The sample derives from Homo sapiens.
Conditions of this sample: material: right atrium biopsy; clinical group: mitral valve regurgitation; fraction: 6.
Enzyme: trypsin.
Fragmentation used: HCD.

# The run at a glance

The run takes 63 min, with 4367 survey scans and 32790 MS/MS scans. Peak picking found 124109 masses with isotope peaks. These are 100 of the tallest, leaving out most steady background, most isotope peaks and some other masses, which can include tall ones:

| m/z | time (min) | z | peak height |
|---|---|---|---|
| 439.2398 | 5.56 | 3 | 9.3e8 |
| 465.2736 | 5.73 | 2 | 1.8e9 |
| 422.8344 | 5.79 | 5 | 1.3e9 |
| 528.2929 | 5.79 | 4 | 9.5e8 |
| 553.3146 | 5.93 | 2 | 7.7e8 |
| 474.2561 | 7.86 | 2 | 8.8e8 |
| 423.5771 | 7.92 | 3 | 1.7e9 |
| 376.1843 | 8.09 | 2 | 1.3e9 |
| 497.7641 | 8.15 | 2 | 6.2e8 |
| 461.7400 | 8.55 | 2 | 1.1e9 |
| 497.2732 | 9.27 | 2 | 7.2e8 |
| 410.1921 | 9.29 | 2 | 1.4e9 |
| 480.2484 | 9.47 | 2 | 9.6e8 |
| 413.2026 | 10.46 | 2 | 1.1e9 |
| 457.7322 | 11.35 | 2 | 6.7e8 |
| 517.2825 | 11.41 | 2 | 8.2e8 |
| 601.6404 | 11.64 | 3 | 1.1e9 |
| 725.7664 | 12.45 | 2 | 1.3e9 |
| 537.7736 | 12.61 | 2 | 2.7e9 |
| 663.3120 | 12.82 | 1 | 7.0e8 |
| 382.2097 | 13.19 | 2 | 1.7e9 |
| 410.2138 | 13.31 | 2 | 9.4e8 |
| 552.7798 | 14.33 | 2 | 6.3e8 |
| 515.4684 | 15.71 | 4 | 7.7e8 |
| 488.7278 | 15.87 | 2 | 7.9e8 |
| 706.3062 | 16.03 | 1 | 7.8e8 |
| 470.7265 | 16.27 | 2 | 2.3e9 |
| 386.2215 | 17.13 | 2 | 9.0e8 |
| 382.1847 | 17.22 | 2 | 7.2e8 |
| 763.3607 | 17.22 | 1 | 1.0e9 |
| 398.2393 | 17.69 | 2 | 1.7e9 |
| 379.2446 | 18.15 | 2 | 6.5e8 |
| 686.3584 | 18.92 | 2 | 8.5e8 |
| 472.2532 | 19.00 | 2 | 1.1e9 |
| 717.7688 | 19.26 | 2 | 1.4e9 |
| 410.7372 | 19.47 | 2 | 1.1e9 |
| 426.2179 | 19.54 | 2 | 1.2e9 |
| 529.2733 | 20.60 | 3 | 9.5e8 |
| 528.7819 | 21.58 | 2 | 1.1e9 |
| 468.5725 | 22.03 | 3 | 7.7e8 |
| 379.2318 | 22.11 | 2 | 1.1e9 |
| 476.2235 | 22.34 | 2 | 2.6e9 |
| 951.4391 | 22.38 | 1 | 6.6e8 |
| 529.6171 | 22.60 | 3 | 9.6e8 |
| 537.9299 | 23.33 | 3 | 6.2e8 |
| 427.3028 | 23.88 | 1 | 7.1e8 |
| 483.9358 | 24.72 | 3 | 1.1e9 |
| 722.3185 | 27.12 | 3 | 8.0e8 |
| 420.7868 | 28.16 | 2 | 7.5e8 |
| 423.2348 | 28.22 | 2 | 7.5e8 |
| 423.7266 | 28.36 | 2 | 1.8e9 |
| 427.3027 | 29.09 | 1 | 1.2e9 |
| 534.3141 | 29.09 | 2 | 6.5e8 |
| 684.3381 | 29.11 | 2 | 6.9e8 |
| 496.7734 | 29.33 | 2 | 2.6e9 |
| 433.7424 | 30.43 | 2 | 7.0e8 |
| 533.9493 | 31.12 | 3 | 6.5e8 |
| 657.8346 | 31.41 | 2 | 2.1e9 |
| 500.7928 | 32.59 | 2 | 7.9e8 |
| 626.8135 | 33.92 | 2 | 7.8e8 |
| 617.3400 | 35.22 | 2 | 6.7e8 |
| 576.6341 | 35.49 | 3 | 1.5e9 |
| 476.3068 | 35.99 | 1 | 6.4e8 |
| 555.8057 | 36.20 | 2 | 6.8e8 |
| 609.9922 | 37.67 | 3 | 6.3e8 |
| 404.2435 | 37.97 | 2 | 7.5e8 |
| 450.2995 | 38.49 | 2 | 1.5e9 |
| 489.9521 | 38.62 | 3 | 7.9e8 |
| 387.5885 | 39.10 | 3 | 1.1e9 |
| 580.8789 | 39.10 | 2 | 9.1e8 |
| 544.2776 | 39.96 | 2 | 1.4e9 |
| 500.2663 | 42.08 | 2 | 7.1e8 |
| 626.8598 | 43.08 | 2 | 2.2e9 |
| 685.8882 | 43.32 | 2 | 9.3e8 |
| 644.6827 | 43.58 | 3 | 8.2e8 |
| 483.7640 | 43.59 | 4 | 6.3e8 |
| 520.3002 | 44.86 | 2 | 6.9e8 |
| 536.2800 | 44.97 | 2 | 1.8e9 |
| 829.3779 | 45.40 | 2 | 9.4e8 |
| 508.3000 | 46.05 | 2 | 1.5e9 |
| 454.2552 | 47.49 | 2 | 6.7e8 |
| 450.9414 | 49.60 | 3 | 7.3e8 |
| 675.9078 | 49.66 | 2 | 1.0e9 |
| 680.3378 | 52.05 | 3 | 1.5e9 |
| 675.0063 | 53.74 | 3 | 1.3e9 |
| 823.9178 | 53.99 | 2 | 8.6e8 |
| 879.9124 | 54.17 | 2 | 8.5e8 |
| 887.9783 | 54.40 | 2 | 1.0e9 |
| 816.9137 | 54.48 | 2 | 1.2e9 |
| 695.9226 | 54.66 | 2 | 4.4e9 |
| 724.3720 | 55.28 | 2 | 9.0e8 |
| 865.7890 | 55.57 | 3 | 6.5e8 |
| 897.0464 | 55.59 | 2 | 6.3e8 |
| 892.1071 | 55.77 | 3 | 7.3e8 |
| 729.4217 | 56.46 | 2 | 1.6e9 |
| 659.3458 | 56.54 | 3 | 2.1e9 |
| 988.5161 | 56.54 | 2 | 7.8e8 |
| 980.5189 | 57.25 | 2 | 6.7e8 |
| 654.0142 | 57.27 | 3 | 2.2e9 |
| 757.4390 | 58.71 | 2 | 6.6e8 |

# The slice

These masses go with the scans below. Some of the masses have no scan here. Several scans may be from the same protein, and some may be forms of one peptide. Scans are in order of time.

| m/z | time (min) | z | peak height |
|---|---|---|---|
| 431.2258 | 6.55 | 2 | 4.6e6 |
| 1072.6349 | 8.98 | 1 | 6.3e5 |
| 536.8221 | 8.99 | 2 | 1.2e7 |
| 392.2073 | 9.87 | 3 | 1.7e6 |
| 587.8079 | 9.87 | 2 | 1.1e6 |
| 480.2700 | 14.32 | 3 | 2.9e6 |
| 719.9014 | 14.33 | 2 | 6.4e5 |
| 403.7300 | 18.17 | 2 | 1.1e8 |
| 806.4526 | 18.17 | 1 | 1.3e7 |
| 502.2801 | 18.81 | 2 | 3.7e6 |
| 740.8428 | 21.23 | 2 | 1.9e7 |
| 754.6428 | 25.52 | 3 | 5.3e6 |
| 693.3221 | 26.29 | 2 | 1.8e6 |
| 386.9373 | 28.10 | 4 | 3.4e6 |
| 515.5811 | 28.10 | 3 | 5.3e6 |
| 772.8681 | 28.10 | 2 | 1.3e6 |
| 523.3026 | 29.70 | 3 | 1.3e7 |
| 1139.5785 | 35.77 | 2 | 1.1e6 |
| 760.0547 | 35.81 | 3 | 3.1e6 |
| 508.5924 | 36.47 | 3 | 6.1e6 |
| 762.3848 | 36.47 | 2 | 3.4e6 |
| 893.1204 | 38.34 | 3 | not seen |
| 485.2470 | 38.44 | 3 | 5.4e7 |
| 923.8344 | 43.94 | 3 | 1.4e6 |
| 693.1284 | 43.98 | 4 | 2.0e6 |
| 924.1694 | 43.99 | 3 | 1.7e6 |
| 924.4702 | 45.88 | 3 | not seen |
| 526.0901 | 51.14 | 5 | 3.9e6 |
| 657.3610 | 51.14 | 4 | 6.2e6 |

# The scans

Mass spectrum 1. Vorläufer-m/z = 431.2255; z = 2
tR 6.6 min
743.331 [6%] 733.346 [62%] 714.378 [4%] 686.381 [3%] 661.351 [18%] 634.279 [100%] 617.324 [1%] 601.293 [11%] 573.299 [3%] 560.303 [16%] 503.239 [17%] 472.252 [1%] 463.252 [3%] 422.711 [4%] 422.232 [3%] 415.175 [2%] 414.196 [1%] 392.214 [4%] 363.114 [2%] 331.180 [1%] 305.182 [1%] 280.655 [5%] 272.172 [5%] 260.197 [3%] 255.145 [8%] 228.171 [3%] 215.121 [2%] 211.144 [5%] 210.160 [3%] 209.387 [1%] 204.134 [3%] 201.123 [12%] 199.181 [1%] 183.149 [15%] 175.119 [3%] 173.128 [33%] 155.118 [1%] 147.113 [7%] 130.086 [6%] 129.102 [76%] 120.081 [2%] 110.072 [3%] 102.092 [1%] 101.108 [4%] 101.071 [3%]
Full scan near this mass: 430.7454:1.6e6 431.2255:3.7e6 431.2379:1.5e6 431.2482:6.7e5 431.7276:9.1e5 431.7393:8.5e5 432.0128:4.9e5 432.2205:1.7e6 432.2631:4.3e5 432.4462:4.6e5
Ions assigned: 634.279 [y(5)], 733.346 [y(6)], 503.239 [y(4)], 255.145 [y(2)-NH3], 211.144 [b(2)-NH3], 272.172 [y(2)], 101.108 [a(1)], 422.711 [precursor-NH3^2], 228.171 [b(2)], 175.119 [y(1)], 210.160 [b(2)-H2O], 415.175 [y(3)-NH3], 363.114 [int MAC(+57.02)]
Assignment: KVMAC(+57.02)PR
Match probability: 0.99
Alternative assignments: nothing close

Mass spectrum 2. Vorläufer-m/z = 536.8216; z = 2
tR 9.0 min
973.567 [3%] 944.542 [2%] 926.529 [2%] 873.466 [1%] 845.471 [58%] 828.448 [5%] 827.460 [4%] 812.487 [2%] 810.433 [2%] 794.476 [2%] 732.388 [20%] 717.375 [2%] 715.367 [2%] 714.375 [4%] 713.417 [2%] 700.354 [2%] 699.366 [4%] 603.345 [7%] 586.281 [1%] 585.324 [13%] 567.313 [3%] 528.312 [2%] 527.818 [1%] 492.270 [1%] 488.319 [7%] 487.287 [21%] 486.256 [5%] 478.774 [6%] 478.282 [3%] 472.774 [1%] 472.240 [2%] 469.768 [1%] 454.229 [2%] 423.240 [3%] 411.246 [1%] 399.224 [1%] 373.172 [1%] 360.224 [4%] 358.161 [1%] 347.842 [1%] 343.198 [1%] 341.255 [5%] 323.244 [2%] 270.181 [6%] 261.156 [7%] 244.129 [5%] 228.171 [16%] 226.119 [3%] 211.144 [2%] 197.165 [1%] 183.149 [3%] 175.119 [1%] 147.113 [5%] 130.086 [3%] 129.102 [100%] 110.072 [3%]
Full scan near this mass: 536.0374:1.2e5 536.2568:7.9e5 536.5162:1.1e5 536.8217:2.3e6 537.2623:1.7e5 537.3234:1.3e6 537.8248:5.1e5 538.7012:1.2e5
Ions assigned: 129.102 [y(1)-H2O], 845.471 [y(7)], 487.287 [y(8)^2], 732.388 [y(6)], 228.171 [b(2)], 585.324 [b(5)], 603.345 [y(5)], 488.319 [y(4)], 261.156 [y(2)], 478.774 [y(8)-NH3^2], 341.255 [b(3)], 486.256 [int KIED], 244.129 [y(2)-NH3], 147.113 [y(1)], 828.448 [y(7)-NH3], 827.460 [y(7)-H2O], 360.224 [y(3)], 714.375 [y(6)-H2O], 423.240 [y(7)^2], 973.567 [y(8)], 567.313 [b(5)-H2O], 130.086 [y(1)-NH3], 478.282 [y(8)-H2O^2], 472.240 [int EDKV], 715.367 [y(6)-NH3], 528.312 [precursor-NH3^2], 211.144 [b(2)-NH3], 713.417 [b(6)], 812.487 [b(7)], 794.476 [b(7)-H2O], 323.244 [b(3)-H2O], 926.529 [b(8)], 358.161 [int IED], 527.818 [precursor-H2O^2], 343.198 [y(3)-NH3], 373.172 [int EDK]
Assignment: VKIEDKVNK
Match probability: 0.99
Alternative assignments: nothing close

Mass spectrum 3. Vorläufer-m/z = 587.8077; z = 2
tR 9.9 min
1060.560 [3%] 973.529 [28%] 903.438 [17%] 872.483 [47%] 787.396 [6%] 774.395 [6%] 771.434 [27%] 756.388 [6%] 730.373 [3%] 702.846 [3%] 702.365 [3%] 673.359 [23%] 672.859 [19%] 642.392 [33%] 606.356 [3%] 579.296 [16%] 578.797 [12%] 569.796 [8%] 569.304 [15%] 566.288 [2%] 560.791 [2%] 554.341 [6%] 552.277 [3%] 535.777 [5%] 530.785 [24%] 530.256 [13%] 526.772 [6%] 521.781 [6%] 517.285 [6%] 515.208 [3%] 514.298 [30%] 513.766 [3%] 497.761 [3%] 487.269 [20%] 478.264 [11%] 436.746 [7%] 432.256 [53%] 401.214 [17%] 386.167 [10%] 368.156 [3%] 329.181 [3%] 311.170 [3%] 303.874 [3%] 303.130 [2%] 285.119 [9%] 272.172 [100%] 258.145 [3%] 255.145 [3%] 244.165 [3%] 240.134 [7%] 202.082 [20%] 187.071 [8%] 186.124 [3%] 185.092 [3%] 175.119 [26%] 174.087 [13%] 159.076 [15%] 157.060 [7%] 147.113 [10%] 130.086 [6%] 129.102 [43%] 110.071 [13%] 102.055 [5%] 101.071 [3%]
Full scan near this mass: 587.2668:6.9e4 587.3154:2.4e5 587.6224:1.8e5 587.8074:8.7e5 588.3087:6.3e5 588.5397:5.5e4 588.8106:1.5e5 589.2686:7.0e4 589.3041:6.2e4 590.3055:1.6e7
Ions assigned: 272.172 [y(2)], 872.483 [y(7)], 642.392 [y(5)], 514.298 [y(4)], 973.529 [y(8)], 771.434 [y(6)], 175.119 [y(1)], 530.785 [y(9)^2], 487.269 [y(8)^2], 202.082 [b(2)], 903.438 [b(8)], 401.214 [y(3)], 579.296 [precursor-NH3^2], 174.087 [a(2)], 578.797 [precursor-H2O^2], 478.264 [y(8)-H2O^2], 386.167 [b(4)-H2O], 285.119 [b(3)-H2O], 240.134 [int EK-H2O], 436.746 [y(7)^2], 774.395 [b(7)], 521.781 [y(9)-H2O^2], 756.388 [b(7)-H2O], 102.055 [imm(E)], 515.208 [b(5)-H2O], 258.145 [int EK], 1060.560 [y(9)], 255.145 [y(2)-NH3], 303.130 [b(3)]
Assignment: NSTTEKIEPR
Match probability: 0.99
Alternative assignments: nothing close

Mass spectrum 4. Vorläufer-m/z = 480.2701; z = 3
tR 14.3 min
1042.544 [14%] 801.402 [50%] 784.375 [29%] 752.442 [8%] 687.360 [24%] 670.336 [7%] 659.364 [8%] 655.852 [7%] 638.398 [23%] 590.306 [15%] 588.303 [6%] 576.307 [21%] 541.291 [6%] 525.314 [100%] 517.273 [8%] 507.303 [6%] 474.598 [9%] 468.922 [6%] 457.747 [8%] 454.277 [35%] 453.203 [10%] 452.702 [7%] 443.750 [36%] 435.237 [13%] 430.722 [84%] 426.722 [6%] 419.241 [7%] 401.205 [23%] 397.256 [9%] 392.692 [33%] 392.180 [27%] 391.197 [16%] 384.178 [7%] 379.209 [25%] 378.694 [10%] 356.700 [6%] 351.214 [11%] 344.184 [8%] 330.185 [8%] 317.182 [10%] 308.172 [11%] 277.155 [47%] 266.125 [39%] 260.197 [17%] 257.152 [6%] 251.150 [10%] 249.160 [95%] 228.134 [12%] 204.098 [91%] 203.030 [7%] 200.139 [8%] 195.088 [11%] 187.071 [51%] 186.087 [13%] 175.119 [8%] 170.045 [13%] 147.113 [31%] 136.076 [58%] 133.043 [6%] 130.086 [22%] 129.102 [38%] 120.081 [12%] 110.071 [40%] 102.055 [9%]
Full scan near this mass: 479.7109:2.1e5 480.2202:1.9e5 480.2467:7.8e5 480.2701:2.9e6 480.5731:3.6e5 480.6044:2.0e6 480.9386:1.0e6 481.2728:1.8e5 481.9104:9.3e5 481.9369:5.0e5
Ions assigned: 525.314 [y(5)], 801.402 [b(6)], 110.071 [imm(H)], 266.125 [int AGH], 129.102 [y(1)-H2O], 454.277 [y(4)], 392.692 [b(6)-NH3^2], 147.113 [y(1)], 784.375 [b(6)-NH3], 379.209 [int IAGH], 687.360 [b(5)], 638.398 [y(6)], 401.205 [b(6)^2], 130.086 [y(1)-NH3], 260.197 [y(2)], 590.306 [b(10)^2], 1042.544 [b(9)], 308.172 [int GHL], 397.256 [y(3)], 102.055 [imm(E)], 474.598 [precursor-NH3^3], 457.747 [b(7)^2], 344.184 [b(5)^2], 752.442 [y(7)], 659.364 [a(5)], 655.852 [y(11)^2], 670.336 [b(5)-NH3], 133.043 [imm(C(cam))], 541.291 [b(4)-NH3]
Assignment: KRLC(+57.02)ENIAGHLK
Match probability: 0.99
Alternative assignments: nothing close

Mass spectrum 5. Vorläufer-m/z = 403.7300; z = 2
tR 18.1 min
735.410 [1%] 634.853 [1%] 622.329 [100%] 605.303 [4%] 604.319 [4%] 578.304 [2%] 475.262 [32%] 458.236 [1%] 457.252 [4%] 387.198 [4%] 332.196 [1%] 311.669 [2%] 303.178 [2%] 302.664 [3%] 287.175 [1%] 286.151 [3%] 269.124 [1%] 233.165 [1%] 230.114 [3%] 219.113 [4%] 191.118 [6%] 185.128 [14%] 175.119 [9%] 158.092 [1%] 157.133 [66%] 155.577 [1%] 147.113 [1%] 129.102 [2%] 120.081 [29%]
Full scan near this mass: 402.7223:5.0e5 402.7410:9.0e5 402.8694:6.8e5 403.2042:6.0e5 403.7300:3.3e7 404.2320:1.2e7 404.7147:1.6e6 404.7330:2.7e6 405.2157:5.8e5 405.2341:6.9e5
Ions assigned: 622.329 [y(5)], 157.133 [a(2)], 475.262 [y(4)], 120.081 [imm(F)], 185.128 [b(2)], 175.119 [y(1)], 191.118 [int FA-CO], 219.113 [int FA], 605.303 [y(5)-NH3], 387.198 [y(3)-NH3], 457.252 [y(4)-H2O], 604.319 [y(5)-H2O], 302.664 [y(5)-H2O^2], 286.151 [y(2)-NH3], 230.114 [int TQ], 303.178 [y(2)], 311.669 [y(5)^2], 332.196 [b(3)], 735.410 [y(6)], 458.236 [y(4)-NH3], 158.092 [y(1)-NH3]
Assignment: AIFATQR
Match probability: 0.95
Alternative assignments: nothing close

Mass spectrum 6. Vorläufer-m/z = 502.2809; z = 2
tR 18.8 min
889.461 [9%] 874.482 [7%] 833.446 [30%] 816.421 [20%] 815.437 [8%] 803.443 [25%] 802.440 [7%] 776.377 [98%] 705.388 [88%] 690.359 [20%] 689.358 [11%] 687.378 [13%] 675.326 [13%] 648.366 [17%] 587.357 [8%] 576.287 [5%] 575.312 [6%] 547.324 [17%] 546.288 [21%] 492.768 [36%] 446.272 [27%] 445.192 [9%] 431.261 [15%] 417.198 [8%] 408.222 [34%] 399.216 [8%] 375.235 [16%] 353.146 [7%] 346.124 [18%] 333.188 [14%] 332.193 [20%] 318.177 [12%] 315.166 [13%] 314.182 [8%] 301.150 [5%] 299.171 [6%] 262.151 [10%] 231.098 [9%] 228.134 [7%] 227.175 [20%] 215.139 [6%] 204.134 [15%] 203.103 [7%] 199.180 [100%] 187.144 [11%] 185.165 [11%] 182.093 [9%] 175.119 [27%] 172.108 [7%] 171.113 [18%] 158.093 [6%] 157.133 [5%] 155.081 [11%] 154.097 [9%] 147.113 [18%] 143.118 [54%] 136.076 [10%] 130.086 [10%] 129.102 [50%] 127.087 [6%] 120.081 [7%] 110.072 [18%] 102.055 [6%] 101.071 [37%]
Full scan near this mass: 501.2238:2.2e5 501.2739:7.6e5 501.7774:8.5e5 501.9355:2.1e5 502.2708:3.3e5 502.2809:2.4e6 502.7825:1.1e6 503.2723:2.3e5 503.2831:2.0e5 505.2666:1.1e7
Ions assigned: 705.388 [y(7)], 143.118 [a(2)], 101.071 [imm(Q)], 408.222 [y(8)-H2O^2], 833.446 [y(8)], 175.119 [y(1)], 446.272 [y(4)], 816.421 [y(8)-NH3], 171.113 [b(2)], 648.366 [y(6)], 547.324 [y(5)], 375.235 [y(3)], 687.378 [y(7)-H2O], 262.151 [y(2)], 815.437 [y(8)-H2O], 299.171 [b(3)], 158.093 [y(1)-NH3]
Assignment: GLQGTTALSR
Match probability: 0.99
Alternative assignments: nothing close

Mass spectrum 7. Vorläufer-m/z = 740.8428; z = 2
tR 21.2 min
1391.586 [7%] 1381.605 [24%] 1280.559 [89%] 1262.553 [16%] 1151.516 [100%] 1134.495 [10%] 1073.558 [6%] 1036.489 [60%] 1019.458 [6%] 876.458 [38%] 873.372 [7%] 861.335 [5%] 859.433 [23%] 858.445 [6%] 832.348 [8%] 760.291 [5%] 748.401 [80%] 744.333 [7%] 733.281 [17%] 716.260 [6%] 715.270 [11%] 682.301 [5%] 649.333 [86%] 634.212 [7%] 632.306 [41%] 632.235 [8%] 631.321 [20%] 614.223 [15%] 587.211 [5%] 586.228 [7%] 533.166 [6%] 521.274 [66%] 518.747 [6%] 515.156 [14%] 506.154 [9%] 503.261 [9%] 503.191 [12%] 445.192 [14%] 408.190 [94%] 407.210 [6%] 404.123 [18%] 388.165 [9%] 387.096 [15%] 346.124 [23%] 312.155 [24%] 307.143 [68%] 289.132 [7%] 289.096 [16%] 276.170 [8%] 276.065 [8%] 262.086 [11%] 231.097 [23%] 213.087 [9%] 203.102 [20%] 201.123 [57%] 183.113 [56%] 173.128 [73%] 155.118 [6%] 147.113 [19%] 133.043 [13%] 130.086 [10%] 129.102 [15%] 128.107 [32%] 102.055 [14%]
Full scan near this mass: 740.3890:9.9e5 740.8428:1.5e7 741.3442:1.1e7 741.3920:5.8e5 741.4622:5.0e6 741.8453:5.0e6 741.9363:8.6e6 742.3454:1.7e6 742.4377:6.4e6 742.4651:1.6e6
Ions assigned: 1151.516 [y(9)], 408.190 [y(3)], 1280.559 [y(10)], 649.333 [y(5)], 748.401 [y(6)], 173.128 [a(2)], 307.143 [y(2)], 521.274 [y(4)], 1036.489 [y(8)], 201.123 [b(2)], 183.113 [b(2)-H2O], 632.306 [y(5)-NH3], 876.458 [y(7)], 1381.605 [y(11)], 312.155 [b(3)-H2O], 346.124 [int TED], 231.097 [int TE], 859.433 [y(7)-NH3], 203.102 [int TE-CO], 631.321 [y(5)-H2O], 147.113 [y(1)], 404.123 [int DC(+57.02)Q], 733.281 [b(6)], 289.096 [int C(+57.02)Q], 1262.553 [y(10)-H2O], 129.102 [y(1)-H2O], 445.192 [b(4)], 102.055 [imm(E)], 133.043 [imm(C(cam))], 503.191 [int DC(+57.02)QV], 715.270 [b(6)-H2O], 262.086 [int TC(+57.02)], 130.086 [y(1)-NH3], 1134.495 [y(9)-NH3], 213.087 [int TE-H2O], 506.154 [int TEDC(+57.02)], 388.165 [int C(+57.02)QV], 503.261 [y(4)-H2O], 276.065 [int DC(+57.02)], 832.348 [b(7)], 289.132 [y(2)-H2O], 858.445 [y(7)-H2O], 1019.458 [y(8)-NH3], 518.747 [y(8)^2], 533.166 [int EDC(+57.02)Q], 716.260 [b(6)-NH3], 587.211 [b(5)-H2O], 682.301 [y(11)-H2O^2]
Assignment: VTEDC(+57.02)QVQLTC(+57.02)K
Match probability: 0.99
Alternative assignments: nothing close

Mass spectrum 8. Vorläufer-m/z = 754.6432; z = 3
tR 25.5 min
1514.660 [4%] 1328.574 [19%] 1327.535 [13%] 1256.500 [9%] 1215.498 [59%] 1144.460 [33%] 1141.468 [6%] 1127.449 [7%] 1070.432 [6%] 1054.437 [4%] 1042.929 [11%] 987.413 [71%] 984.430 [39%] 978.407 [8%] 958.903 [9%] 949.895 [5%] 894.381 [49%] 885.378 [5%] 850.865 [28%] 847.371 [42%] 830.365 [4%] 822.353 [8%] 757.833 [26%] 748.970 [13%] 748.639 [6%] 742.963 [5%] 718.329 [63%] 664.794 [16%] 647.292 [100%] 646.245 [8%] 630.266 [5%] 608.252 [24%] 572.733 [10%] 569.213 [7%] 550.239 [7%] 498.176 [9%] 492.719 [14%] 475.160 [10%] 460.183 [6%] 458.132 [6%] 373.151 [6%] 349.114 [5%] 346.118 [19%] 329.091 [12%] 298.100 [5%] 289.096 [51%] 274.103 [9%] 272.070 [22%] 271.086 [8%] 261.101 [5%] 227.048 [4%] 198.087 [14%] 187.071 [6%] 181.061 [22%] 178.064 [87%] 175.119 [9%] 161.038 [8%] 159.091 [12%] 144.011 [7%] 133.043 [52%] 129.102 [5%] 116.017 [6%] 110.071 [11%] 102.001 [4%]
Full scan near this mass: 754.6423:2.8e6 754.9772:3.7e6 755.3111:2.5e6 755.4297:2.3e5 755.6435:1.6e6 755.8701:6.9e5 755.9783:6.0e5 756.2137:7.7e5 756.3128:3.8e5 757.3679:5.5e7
Ions assigned: 647.292 [y(6)], 987.413 [y(18)^2], 718.329 [y(7)], 1215.498 [y(11)], 133.043 [a(1)], 289.096 [b(2)], 894.381 [y(16)^2], 847.371 [y(8)], 984.430 [y(9)], 1144.460 [y(10)], 850.865 [y(15)^2], 757.833 [y(13)^2], 608.252 [y(11)^2], 272.070 [b(2)-NH3], 346.118 [b(3)], 1328.574 [y(12)], 664.794 [y(12)^2], 492.719 [y(9)^2], 748.970 [precursor-NH3^3], 159.091 [imm(W)], 329.091 [b(3)-NH3], 110.071 [imm(H)], 1042.929 [y(19)-NH3^2], 572.733 [y(10)^2], 475.160 [b(4)], 498.176 [int AC(+57.02)HE], 274.103 [int GES], 958.903 [y(17)^2], 175.119 [y(1)], 822.353 [y(14)^2], 978.407 [y(18)-H2O^2], 271.086 [b(2)-H2O], 550.239 [y(5)], 748.639 [precursor-H2O^3], 187.071 [int GE], 458.132 [b(4)-NH3], 373.151 [int GEW], 460.183 [int SGEW], 949.895 [y(17)-H2O^2], 261.101 [a(2)], 630.266 [y(6)-NH3], 885.378 [y(16)-H2O^2], 1514.660 [y(13)]
Assignment: C(+57.02)QGESGEWIAC(+57.02)HEAPGGTC(+57.02)R
Match probability: 0.99
Alternative assignments: nothing close

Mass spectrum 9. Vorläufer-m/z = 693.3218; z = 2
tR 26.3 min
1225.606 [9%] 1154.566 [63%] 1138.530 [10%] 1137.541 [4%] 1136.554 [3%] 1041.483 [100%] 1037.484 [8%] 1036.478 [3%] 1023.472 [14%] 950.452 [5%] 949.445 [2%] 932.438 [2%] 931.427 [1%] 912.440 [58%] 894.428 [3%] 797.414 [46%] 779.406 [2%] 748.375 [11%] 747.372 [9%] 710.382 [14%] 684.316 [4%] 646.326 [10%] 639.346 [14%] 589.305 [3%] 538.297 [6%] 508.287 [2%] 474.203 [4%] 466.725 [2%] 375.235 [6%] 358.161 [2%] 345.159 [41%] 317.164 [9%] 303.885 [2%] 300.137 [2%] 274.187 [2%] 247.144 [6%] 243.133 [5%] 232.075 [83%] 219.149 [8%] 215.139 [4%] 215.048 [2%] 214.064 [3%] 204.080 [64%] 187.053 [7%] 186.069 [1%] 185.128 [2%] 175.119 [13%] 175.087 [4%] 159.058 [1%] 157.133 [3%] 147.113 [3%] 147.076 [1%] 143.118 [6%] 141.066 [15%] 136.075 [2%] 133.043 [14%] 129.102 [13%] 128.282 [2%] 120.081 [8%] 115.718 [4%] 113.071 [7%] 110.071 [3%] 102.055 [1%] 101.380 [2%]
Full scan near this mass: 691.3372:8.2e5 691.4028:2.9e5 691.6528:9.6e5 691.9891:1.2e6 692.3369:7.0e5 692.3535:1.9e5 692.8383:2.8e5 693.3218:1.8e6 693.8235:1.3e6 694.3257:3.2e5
Ions assigned: 1041.483 [y(9)], 232.075 [b(2)], 204.080 [a(2)], 1154.566 [y(10)], 912.440 [y(8)], 797.414 [y(7)], 345.159 [b(3)], 1023.472 [y(9)-H2O], 639.346 [y(5)], 133.043 [a(1)], 710.382 [y(6)], 175.119 [y(1)], 1225.606 [y(11)], 317.164 [a(3)], 538.297 [y(4)], 375.235 [y(3)], 243.133 [int IE], 474.203 [b(4)], 215.139 [int IE-CO], 1137.541 [y(10)-NH3], 684.316 [precursor-H2O^2], 214.064 [b(2)-H2O], 1136.554 [y(10)-H2O], 894.428 [y(8)-H2O], 157.133 [int AI-CO], 274.187 [y(2)], 779.406 [y(7)-H2O], 358.161 [int IED], 136.075 [imm(Y)], 185.128 [int AI], 102.055 [imm(E)]
Assignment: C(+57.02)AIEDSATYTVR
Match probability: 0.99
Alternative assignments: nothing close

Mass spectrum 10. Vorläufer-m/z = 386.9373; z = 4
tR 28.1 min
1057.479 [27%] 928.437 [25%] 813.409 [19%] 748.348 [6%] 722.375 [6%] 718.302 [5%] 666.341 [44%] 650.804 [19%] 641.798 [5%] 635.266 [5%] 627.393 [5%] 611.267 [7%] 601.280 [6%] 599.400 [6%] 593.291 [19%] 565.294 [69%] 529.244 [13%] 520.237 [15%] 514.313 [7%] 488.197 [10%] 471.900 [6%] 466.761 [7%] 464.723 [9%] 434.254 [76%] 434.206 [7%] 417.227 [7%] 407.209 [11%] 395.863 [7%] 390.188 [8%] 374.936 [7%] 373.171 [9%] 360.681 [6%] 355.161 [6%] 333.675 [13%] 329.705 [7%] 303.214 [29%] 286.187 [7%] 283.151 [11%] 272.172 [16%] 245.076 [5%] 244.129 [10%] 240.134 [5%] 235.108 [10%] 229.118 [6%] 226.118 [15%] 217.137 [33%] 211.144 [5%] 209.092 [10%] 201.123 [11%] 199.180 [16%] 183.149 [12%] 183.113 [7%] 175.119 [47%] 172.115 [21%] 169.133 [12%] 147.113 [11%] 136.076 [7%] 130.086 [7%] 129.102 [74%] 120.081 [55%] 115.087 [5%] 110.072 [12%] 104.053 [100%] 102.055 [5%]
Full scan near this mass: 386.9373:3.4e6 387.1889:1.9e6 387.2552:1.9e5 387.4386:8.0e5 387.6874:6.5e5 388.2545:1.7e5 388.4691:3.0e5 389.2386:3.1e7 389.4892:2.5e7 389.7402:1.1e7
Ions assigned: 104.053 [imm(M)], 434.254 [y(3)], 565.294 [y(4)], 120.081 [imm(F)], 175.119 [y(1)], 666.341 [y(5)], 217.137 [a(2)], 303.214 [y(2)], 1057.479 [y(8)], 928.437 [y(7)], 650.804 [y(10)^2], 813.409 [y(6)], 593.291 [y(9)^2], 520.237 [y(8)-H2O^2], 333.675 [y(5)^2], 529.244 [y(8)^2], 407.209 [y(6)^2], 283.151 [y(4)^2], 201.123 [int LD-CO], 488.197 [int DKED], 244.129 [int DK], 464.723 [y(7)^2], 373.171 [int DKE], 434.206 [y(10)^3], 395.863 [y(9)^3], 286.187 [y(2)-NH3], 417.227 [y(3)-NH3], 355.161 [int DKE-H2O], 229.118 [int LD], 471.900 [y(11)^3], 641.798 [y(10)-H2O^2], 245.076 [int ED], 102.055 [imm(E)]
Assignment: MLDKEDFTMMKR
Match probability: 0.99
Alternative assignments: nothing close

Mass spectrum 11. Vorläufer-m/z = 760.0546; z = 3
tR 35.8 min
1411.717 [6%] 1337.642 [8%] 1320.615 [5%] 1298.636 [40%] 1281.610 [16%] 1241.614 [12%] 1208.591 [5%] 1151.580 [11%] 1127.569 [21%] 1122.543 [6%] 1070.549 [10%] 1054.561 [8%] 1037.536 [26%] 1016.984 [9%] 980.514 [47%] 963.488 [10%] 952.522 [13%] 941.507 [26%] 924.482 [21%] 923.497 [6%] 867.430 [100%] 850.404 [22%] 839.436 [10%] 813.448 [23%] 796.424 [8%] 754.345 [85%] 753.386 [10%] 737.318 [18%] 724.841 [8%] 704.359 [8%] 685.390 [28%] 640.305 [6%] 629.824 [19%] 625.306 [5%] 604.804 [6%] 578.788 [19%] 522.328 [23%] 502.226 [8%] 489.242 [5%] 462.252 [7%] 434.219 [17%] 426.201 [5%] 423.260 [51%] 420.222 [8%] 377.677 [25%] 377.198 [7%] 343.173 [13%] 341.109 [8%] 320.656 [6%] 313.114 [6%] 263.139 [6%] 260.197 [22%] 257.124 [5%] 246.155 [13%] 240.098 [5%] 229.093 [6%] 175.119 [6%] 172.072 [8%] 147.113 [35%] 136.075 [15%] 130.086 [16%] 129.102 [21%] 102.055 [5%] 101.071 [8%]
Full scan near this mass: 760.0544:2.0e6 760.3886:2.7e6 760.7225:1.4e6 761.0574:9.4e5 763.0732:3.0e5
Ions assigned: 867.430 [b(7)], 754.345 [b(6)], 423.260 [y(3)], 980.514 [b(8)], 1298.636 [y(11)], 147.113 [y(1)], 685.390 [y(5)], 941.507 [y(7)], 1037.536 [b(9)], 377.677 [b(6)^2], 813.448 [y(6)], 522.328 [y(4)], 850.404 [b(7)-NH3], 260.197 [y(2)], 1127.569 [y(9)], 129.102 [y(1)-H2O], 924.482 [y(7)-NH3], 737.318 [b(6)-NH3], 434.219 [b(7)^2], 130.086 [y(1)-NH3], 1281.610 [y(11)-NH3], 136.075 [imm(Y)], 952.522 [a(8)], 1241.614 [y(10)], 1151.580 [b(10)], 1070.549 [y(8)], 963.488 [b(8)-NH3], 839.436 [a(7)], 753.386 [int PQREEI], 101.071 [imm(Q)], 724.841 [b(13)-NH3^2], 1337.642 [b(12)], 796.424 [y(6)-NH3], 172.072 [int GN], 263.139 [int YV], 640.305 [int PQREE], 1411.717 [y(12)], 604.804 [b(11)^2], 229.093 [int GNG], 625.306 [b(5)], 102.055 [imm(E)], 1320.615 [b(12)-NH3], 1208.591 [b(11)], 426.201 [int YVY], 257.124 [int QQ]
Assignment: NPQREEIIGNGEQQYVYLK
Match probability: 0.99
Alternative assignments: nothing close

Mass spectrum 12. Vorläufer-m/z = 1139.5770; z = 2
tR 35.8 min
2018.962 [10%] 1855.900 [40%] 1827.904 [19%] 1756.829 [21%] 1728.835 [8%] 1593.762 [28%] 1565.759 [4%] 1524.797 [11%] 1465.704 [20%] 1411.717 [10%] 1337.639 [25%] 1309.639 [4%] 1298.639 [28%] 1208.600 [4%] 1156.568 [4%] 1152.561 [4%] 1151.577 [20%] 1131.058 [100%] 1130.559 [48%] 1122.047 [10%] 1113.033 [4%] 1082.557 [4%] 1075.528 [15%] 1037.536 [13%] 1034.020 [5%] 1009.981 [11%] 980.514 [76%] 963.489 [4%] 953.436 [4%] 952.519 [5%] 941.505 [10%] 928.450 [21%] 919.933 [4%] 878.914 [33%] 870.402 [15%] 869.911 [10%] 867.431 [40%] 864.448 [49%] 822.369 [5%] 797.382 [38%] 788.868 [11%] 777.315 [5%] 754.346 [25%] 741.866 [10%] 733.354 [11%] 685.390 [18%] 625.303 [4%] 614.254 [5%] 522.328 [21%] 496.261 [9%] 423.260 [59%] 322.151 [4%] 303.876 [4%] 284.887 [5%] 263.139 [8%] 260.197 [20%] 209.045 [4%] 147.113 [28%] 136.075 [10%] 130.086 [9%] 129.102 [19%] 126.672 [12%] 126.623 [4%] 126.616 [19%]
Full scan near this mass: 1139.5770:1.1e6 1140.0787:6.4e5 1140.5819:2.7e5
Same neutral mass as scan 11, in a different charge state and at about the same time. Shared peaks include scan 11's y(1), y(2), y(3), y(4), y(5), y(7), y(11) and y(12).
Ions assigned: 1131.058 [precursor-NH3^2], 980.514 [b(8)], 423.260 [y(3)], 1130.559 [precursor-H2O^2], 1855.900 [b(16)], 867.431 [b(7)], 797.382 [b(14)^2], 878.914 [b(15)^2], 1593.762 [b(14)], 147.113 [y(1)], 1298.639 [y(11)], 1337.639 [b(12)], 754.346 [b(6)], 522.328 [y(4)], 928.450 [b(16)^2], 1756.829 [b(15)], 260.197 [y(2)], 1465.704 [b(13)], 1151.577 [b(10)], 129.102 [y(1)-H2O], 1827.904 [a(16)], 685.390 [y(5)], 870.402 [b(15)-NH3^2], 1037.536 [b(9)], 788.868 [b(14)-NH3^2], 1009.981 [b(17)^2], 1524.797 [y(13)], 733.354 [b(13)^2], 1411.717 [y(12)], 2018.962 [b(17)], 136.075 [imm(Y)], 869.911 [b(15)-H2O^2], 941.505 [y(7)], 496.261 [b(4)], 130.086 [y(1)-NH3], 1728.835 [a(15)], 263.139 [int YV], 1034.020 [y(17)^2], 952.519 [a(8)], 1309.639 [a(12)], 1082.557 [y(18)^2], 1565.759 [a(14)], 963.489 [b(8)-NH3], 1208.600 [b(11)], 625.303 [b(5)], 919.933 [b(16)-NH3^2], 322.151 [b(3)-H2O]
Assignment: NPQREEIIGNGEQQYVYLK
Match probability: 0.99
Alternative assignments: nothing close

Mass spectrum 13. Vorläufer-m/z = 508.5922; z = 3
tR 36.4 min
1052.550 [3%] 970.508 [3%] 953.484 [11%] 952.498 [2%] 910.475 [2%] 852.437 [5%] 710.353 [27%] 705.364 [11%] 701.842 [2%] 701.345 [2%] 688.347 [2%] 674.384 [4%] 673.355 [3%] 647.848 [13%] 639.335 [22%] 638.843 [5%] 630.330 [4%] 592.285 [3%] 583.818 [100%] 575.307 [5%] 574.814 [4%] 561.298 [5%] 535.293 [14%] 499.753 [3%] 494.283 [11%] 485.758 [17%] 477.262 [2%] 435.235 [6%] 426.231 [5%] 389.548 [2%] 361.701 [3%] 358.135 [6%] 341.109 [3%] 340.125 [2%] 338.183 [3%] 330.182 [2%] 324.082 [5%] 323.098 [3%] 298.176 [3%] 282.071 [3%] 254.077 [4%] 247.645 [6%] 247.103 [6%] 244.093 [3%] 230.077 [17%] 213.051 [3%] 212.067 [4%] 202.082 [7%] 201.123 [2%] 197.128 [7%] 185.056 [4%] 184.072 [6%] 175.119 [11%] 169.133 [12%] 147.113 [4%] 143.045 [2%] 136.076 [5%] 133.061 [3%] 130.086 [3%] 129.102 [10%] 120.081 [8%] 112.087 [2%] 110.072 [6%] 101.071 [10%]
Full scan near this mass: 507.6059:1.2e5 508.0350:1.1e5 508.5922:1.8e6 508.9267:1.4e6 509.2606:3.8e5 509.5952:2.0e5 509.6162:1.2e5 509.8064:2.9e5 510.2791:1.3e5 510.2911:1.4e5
Ions assigned: 583.818 [y(9)^2], 639.335 [y(10)-NH3^2], 485.758 [y(7)^2], 230.077 [b(2)], 535.293 [y(8)^2], 647.848 [y(10)^2], 169.133 [int PV-CO], 953.484 [y(7)-NH3], 494.283 [y(3)], 705.364 [y(11)^2], 175.119 [y(1)], 101.071 [imm(Q)], 120.081 [imm(F)], 202.082 [a(2)], 197.128 [int PV], 247.645 [y(3)^2], 358.135 [b(3)], 435.235 [y(6)^2], 575.307 [y(9)-NH3^2], 638.843 [y(10)-H2O^2], 426.231 [y(6)-H2O^2], 852.437 [y(6)-NH3], 136.076 [imm(Y)], 212.067 [b(2)-H2O], 574.814 [y(9)-H2O^2], 341.109 [b(3)-NH3], 338.183 [y(2)], 213.051 [b(2)-NH3], 970.508 [y(7)], 673.355 [int PVTFLD], 1052.550 [y(8)-NH3], 298.176 [int PVT], 244.093 [int DQ], 592.285 [y(4)-NH3], 361.701 [y(5)^2], 389.548 [y(9)^3], 201.123 [int VT], 477.262 [y(3)-NH3], 340.125 [b(3)-H2O], 952.498 [y(7)-H2O], 112.087 [imm(R-NH3)]
Assignment: NDQPVTFLDRYR
Match probability: 0.99
Alternative assignments: nothing close

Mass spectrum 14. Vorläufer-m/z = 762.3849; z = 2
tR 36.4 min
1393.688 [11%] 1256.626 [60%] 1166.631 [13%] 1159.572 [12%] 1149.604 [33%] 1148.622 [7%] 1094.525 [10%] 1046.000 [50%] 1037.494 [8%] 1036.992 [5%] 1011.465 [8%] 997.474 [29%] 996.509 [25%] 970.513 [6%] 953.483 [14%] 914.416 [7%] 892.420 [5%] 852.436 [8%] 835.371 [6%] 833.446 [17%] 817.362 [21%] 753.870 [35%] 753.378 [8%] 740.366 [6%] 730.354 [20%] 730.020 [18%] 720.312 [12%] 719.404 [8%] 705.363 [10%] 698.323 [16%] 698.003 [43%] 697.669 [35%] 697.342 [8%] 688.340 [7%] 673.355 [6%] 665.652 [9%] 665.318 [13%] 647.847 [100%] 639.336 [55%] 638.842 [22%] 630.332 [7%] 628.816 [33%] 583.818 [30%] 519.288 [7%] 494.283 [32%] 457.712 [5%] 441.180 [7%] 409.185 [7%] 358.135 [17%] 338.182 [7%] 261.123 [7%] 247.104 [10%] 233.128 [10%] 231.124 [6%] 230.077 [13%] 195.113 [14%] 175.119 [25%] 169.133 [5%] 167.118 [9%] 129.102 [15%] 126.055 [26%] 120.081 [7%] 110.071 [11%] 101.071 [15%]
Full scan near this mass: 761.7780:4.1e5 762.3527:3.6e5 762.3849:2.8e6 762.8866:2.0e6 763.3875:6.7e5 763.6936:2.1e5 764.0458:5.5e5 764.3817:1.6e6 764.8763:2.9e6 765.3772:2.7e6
The same neutral mass as scan 13, at another charge and at about the same time. Shared peaks include scan 13's b(3), y(1), y(2), y(3), y(7), y(9)^2, y(10)^2 and y(11)^2.
Ions assigned: 647.847 [y(10)^2], 639.336 [y(10)-NH3^2], 753.870 [precursor-NH3^2], 1149.604 [y(9)-NH3], 494.283 [y(3)], 583.818 [y(9)^2], 175.119 [y(1)], 638.842 [y(10)-H2O^2], 358.135 [b(3)], 101.071 [imm(Q)], 953.483 [y(7)-NH3], 230.077 [b(2)], 1166.631 [y(9)], 705.363 [y(11)^2], 852.436 [y(6)-NH3], 753.378 [precursor-H2O^2], 1148.622 [y(9)-H2O], 120.081 [imm(F)], 338.182 [y(2)], 673.355 [int PVTFLD], 970.513 [y(7)]
Assignment: NDQPVTFLDRYR
Match probability: 0.99
Alternative assignments: nothing close

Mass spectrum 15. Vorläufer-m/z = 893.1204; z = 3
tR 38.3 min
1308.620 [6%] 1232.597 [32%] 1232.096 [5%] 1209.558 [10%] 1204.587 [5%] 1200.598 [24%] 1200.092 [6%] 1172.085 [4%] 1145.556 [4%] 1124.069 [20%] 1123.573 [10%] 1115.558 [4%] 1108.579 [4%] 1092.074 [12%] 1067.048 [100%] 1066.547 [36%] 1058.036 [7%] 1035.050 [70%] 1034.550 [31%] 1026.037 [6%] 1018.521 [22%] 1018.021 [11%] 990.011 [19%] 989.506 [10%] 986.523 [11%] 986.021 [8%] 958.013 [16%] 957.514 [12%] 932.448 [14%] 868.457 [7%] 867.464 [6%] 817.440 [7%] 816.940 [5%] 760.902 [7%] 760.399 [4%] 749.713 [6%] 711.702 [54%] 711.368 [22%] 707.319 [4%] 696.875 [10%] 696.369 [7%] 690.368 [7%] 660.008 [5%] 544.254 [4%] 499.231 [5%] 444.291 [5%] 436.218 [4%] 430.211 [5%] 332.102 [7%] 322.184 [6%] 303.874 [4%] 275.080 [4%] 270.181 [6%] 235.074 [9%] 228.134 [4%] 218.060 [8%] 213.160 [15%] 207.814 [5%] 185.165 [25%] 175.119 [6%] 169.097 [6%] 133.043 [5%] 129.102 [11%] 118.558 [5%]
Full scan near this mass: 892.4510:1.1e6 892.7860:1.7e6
Ions assigned: 1067.048 [y(20)^2 M+1], 1035.050 [y(20)-CH4SO^2 M+1], 1066.547 [y(20)^2], 1232.597 [y(23)^2 M+1], 1034.550 [y(20)-CH4SO^2], 185.165 [a(2)], 1200.598 [y(23)-CH4SO^2 M+1], 1018.521 [y(19)^2 M+1], 1124.069 [y(21)^2 M+1], 990.011 [y(18)^2 M+1], 958.013 [y(18)-CH4SO^2 M+1], 213.160 [b(2)], 957.514 [y(18)-CH4SO^2], 986.523 [y(19)-CH4SO^2 M+1], 1018.021 [y(19)^2], 696.875 [y(13)^2 M+1], 989.506 [y(18)^2], 1123.573 [y(21)^2], 986.021 [y(19)-CH4SO^2], 1058.036 [y(20)-NH3^2], 332.102 [int GC(+57.02)N], 760.902 [y(14)^2 M+1], 696.369 [y(13)^2], 817.440 [y(15)^2 M+1], 867.464 [y(16)^2], 270.181 [b(3)], 175.119 [y(1)], 322.184 [y(6)^2], 1200.092 [y(23)-CH4SO^2], 816.940 [y(15)^2], 1232.096 [y(23)^2], 430.211 [b(4)], 133.043 [imm(C(cam))], 760.399 [y(14)^2], 544.254 [b(5)]
Assignment: VLGC(+57.02)NPGPM(+15.99)TLQGTNTYLVGTGPRR isolated at M+2
Match probability: 0.95
Alternative assignments: nothing close

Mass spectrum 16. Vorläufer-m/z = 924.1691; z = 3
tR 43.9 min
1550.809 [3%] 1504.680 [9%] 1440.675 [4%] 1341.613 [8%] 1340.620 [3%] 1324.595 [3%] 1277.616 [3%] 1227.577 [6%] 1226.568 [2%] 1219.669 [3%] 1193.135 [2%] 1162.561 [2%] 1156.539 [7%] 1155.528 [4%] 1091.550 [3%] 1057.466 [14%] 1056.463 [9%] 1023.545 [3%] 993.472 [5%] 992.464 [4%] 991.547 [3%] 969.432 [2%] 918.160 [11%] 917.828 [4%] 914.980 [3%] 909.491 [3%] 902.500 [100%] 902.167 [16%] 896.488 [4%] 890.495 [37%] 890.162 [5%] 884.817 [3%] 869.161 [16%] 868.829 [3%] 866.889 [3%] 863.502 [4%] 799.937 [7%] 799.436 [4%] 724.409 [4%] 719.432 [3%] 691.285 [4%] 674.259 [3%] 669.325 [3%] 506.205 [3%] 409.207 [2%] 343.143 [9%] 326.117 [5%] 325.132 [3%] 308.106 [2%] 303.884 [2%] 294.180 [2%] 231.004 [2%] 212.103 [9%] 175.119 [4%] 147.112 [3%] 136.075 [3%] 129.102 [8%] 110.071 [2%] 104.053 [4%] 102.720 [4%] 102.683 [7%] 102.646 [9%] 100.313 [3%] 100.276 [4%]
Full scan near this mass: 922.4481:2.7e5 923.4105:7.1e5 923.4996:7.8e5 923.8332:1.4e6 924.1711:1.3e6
Ions assigned: none
Assignment: unassigned

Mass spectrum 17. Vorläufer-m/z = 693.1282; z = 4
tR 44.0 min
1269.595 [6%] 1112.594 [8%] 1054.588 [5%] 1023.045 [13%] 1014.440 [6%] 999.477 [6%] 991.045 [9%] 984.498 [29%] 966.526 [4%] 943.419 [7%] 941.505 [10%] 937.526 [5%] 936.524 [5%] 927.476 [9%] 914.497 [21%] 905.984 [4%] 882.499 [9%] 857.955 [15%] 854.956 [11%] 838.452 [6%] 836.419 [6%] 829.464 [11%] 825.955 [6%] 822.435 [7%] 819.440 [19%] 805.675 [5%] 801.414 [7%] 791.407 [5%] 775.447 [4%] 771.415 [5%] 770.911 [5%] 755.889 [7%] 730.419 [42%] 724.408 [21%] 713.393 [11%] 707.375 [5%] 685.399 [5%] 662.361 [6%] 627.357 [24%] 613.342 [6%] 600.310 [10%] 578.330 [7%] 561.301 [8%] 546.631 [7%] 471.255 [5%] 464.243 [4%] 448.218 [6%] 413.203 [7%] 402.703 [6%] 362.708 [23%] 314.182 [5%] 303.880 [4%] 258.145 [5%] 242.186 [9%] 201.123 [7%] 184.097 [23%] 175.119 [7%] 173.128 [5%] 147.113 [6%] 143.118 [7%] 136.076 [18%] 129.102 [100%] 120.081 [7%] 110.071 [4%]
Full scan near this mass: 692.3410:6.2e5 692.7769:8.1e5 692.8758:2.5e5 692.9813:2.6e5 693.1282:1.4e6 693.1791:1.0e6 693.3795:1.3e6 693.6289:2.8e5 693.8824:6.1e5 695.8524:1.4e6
Ions assigned: 129.102 [y(1)-H2O], 136.076 [imm(Y)], 1023.045 [b(17)-H2O^2], 829.464 [b(14)^2], 561.301 [y(5)-NH3], 578.330 [y(5)], 662.361 [b(5)], 147.113 [y(1)], 836.419 [y(7)], 999.477 [y(8)], 791.407 [y(20)^3], 707.375 [y(6)], 775.447 [b(6)]
Assignment: RIQTYLQSTKPIIDLYEEM(+15.99)GKVK
Match probability: 0.90
Alternative assignments: nothing close

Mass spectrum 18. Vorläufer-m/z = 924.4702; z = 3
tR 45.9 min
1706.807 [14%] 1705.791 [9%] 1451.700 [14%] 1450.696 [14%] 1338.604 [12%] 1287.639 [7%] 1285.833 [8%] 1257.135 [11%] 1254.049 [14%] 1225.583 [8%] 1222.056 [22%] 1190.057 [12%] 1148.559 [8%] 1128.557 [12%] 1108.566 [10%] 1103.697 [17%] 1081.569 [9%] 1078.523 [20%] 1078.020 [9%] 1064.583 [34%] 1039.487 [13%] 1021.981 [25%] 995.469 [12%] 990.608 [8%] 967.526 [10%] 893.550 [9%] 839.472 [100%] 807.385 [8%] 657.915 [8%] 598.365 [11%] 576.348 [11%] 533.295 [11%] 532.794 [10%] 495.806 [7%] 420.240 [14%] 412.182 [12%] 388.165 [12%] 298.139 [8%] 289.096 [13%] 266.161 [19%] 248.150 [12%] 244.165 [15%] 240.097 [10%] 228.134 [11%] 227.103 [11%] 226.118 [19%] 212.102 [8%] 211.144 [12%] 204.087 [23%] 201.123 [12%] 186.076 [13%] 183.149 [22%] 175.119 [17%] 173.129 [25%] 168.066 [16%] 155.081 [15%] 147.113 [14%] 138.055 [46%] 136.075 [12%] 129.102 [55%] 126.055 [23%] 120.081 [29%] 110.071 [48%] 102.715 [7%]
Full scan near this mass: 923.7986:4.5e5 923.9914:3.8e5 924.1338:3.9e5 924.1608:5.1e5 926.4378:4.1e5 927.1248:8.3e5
Ions assigned: 839.472 [y(8)], 1064.583 [y(11)], 226.118 [int PGA], 175.119 [y(1)], 1706.807 [b(15) M+1], 420.240 [y(8)^2], 412.182 [int AENP], 136.075 [imm(Y)], 533.295 [y(11)^2 M+1], 598.365 [y(5)], 967.526 [y(10)], 240.097 [b(2)-H2O], 532.794 [y(11)^2], 1705.791 [b(15)]
Assignment: EQSTYVLVRDAEAENPGAPGSPLNVR isolated at M+2
Match probability: 0.50
Alternative assignments: EQSTYVLVRDAEAEN(+0.98)PGAPGSPLNVR isolated at M+1 [0.05]
A deamidated peptide is hard to tell from a heavier isotope of the unmodified one.

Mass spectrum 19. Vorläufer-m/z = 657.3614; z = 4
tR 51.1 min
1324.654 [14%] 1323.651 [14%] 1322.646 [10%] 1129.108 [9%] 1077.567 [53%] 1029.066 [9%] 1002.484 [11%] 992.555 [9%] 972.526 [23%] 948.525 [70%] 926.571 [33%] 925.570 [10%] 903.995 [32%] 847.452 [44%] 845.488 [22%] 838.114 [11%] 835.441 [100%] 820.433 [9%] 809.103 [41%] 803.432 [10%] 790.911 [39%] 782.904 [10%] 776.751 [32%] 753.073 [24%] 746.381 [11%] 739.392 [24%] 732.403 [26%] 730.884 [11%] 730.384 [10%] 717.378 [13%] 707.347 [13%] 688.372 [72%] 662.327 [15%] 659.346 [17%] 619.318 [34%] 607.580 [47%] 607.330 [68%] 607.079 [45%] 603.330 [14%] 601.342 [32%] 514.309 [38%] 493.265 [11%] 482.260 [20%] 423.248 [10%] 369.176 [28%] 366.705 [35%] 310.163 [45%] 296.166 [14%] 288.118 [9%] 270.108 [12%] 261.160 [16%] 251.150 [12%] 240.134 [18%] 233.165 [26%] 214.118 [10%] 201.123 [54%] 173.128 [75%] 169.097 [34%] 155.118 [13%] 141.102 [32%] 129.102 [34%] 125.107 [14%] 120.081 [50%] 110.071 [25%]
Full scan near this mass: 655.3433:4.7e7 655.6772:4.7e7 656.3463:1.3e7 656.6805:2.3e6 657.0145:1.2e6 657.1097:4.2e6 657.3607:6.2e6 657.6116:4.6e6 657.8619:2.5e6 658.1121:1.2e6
Ions assigned: 835.441 [y(7)], 173.128 [a(2)], 688.372 [y(6)], 948.525 [y(8)], 607.330 [y(21)^4 M+1], 201.123 [b(2)], 1077.567 [y(9)], 120.081 [imm(F)], 607.580 [y(21)^4 M+2], 607.079 [y(21)^4], 847.452 [y(14)^2], 809.103 [y(21)^3], 790.911 [y(13)^2], 514.309 [y(4)], 169.097 [int PA], 129.102 [y(1)-H2O], 619.318 [int PAAELH], 141.102 [int PA-CO], 903.995 [y(15)^2], 776.751 [y(20)^3], 601.342 [y(5)], 369.176 [int PAAE], 233.165 [int IF-CO], 110.071 [imm(H)], 753.073 [y(19)^3], 972.526 [y(16)^2], 482.260 [int PAAEL], 240.134 [int PAA], 261.160 [int IF], 603.330 [y(10)^2], 717.378 [y(12)^2], 251.150 [int LH], 838.114 [y(22)^3], 1029.066 [y(17)^2], 1129.108 [y(19)^2]
Assignment: LSPAAELHLIFNNKEIFSSPNRK isolated at M+1
Match probability: 0.99
Alternative assignments: nothing close

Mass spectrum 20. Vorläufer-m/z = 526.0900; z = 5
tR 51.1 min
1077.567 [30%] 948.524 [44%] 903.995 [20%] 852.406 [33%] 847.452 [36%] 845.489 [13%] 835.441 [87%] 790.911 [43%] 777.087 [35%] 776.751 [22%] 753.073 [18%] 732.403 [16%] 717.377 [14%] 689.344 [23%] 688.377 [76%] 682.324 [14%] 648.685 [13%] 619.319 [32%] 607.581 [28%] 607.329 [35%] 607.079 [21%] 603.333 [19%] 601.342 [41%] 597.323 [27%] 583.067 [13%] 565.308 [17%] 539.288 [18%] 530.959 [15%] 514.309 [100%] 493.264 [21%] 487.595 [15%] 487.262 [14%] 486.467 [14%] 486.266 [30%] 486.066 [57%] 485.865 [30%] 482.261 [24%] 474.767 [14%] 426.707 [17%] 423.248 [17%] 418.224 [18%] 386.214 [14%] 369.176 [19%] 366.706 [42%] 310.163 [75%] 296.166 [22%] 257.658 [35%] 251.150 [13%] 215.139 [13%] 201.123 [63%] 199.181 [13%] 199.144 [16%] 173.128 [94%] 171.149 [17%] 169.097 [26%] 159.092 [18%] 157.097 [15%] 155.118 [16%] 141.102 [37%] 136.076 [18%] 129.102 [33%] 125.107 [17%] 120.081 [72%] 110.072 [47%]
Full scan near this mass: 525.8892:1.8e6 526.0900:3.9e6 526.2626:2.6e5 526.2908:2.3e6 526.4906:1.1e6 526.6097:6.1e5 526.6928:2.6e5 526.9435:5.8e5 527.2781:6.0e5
Ions assigned: 514.309 [y(4)], 173.128 [a(2)], 835.441 [y(7)], 688.377 [y(6)], 120.081 [imm(F)], 201.123 [b(2)], 486.066 [y(21)^5 M+1], 110.072 [imm(H)], 948.524 [y(8)], 790.911 [y(13)^2], 601.342 [y(5)], 141.102 [int PA-CO], 847.452 [y(14)^2], 777.087 [y(20)^3 M+1], 257.658 [y(4)^2], 129.102 [y(1)-H2O], 619.319 [int PAAELH], 1077.567 [y(9)], 486.266 [y(21)^5 M+2], 485.865 [y(21)^5], 169.097 [int PA], 482.261 [int PAAEL], 776.751 [y(20)^3], 903.995 [y(15)^2], 603.333 [y(10)^2], 369.176 [int PAAE], 753.073 [y(19)^3], 418.224 [y(7)^2], 539.288 [y(9)^2], 565.308 [y(14)^3], 474.767 [y(8)^2], 486.467 [y(21)^5 M+3], 717.377 [y(12)^2], 251.150 [int LH], 648.685 [y(16)^3]
Assignment: LSPAAELHLIFNNKEIFSSPNRK isolated at M+1
Match probability: 0.99
Alternative assignments: nothing close

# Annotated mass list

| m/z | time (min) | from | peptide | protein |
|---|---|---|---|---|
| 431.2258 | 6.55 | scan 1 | KVMAC(+57.02)PR | MTARC2 |
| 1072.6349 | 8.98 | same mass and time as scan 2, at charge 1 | VKIEDKVNK | MYOM3 |
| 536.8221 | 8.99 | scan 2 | VKIEDKVNK | MYOM3 |
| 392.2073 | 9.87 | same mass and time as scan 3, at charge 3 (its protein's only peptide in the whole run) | NSTTEKIEPR | COG4 (rests on one peptide) |
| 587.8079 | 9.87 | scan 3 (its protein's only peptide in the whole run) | NSTTEKIEPR | COG4 (rests on one peptide) |
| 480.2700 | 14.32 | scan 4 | KRLC(+57.02)ENIAGHLK | CAT |
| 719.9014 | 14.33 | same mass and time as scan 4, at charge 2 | KRLC(+57.02)ENIAGHLK | CAT |
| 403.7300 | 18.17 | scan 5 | AIFATQR | GYS1 (or a close relative) |
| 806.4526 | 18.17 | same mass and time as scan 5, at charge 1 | AIFATQR | GYS1 (or a close relative) |
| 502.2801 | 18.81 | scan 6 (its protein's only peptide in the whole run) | GLQGTTALSR | HEMK2 (rests on one peptide) |
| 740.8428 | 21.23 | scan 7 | VTEDC(+57.02)QVQLTC(+57.02)K | MYOM3 |
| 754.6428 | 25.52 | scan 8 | C(+57.02)QGESGEWIAC(+57.02)HEAPGGTC(+57.02)R | MYOM3 |
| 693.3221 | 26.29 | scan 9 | C(+57.02)AIEDSATYTVR | MYOM3 |
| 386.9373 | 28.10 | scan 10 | MLDKEDFTMMKR | GYS1 |
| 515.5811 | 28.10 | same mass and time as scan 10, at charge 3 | MLDKEDFTMMKR | GYS1 |
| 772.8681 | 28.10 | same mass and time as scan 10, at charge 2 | MLDKEDFTMMKR | GYS1 |
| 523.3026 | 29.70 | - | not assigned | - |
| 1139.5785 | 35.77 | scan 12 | NPQREEIIGNGEQQYVYLK | LACTB2 |
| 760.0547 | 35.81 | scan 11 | NPQREEIIGNGEQQYVYLK | LACTB2 |
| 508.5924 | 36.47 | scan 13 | NDQPVTFLDRYR | MYOM3 |
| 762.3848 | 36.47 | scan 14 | NDQPVTFLDRYR | MYOM3 |
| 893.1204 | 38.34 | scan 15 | VLGC(+57.02)NPGPM(+15.99)TLQGTNTYLVGTGPRR isolated at M+2 | LACTB2 |
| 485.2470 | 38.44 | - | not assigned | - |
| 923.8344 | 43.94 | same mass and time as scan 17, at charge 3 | RIQTYLQSTKPIIDLYEEM(+15.99)GKVK | CMPK1 |
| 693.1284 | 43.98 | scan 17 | RIQTYLQSTKPIIDLYEEM(+15.99)GKVK | CMPK1 |
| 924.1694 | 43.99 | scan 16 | not assigned | - |
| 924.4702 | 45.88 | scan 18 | EQSTYVLVRDAEAENPGAPGSPLNVR isolated at M+2 (uncertain) | MYOM3, if the peptide is right |
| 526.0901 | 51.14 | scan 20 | LSPAAELHLIFNNKEIFSSPNRK isolated at M+1 | MYOM3 |
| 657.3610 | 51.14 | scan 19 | LSPAAELHLIFNNKEIFSSPNRK isolated at M+1 | MYOM3 |

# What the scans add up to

- Scans 2, 7, 8, 9, 13, 14, 19 and 20: 6 peptides of Myomesin-3 (MYOM3, Q5VTT5). These scans cover residues 220-231, 412-431, 945-953, 1031-1053, 1130-1141 and 1371-1382 of its 1437 residues. Scan 18 may belong here too.
- Scans 5 and 10: 2 peptides of Glycogen [starch] synthase, muscle (GYS1, P13807). These scans cover residues 419-437 of its 737 residues. 1 of the peptides could also come from a close relative.
- Scans 11, 12 and 15: 2 peptides of Endoribonuclease LACTB2 (LACTB2, Q53H82). These scans cover residues 18-42 and 107-125 of its 288 residues.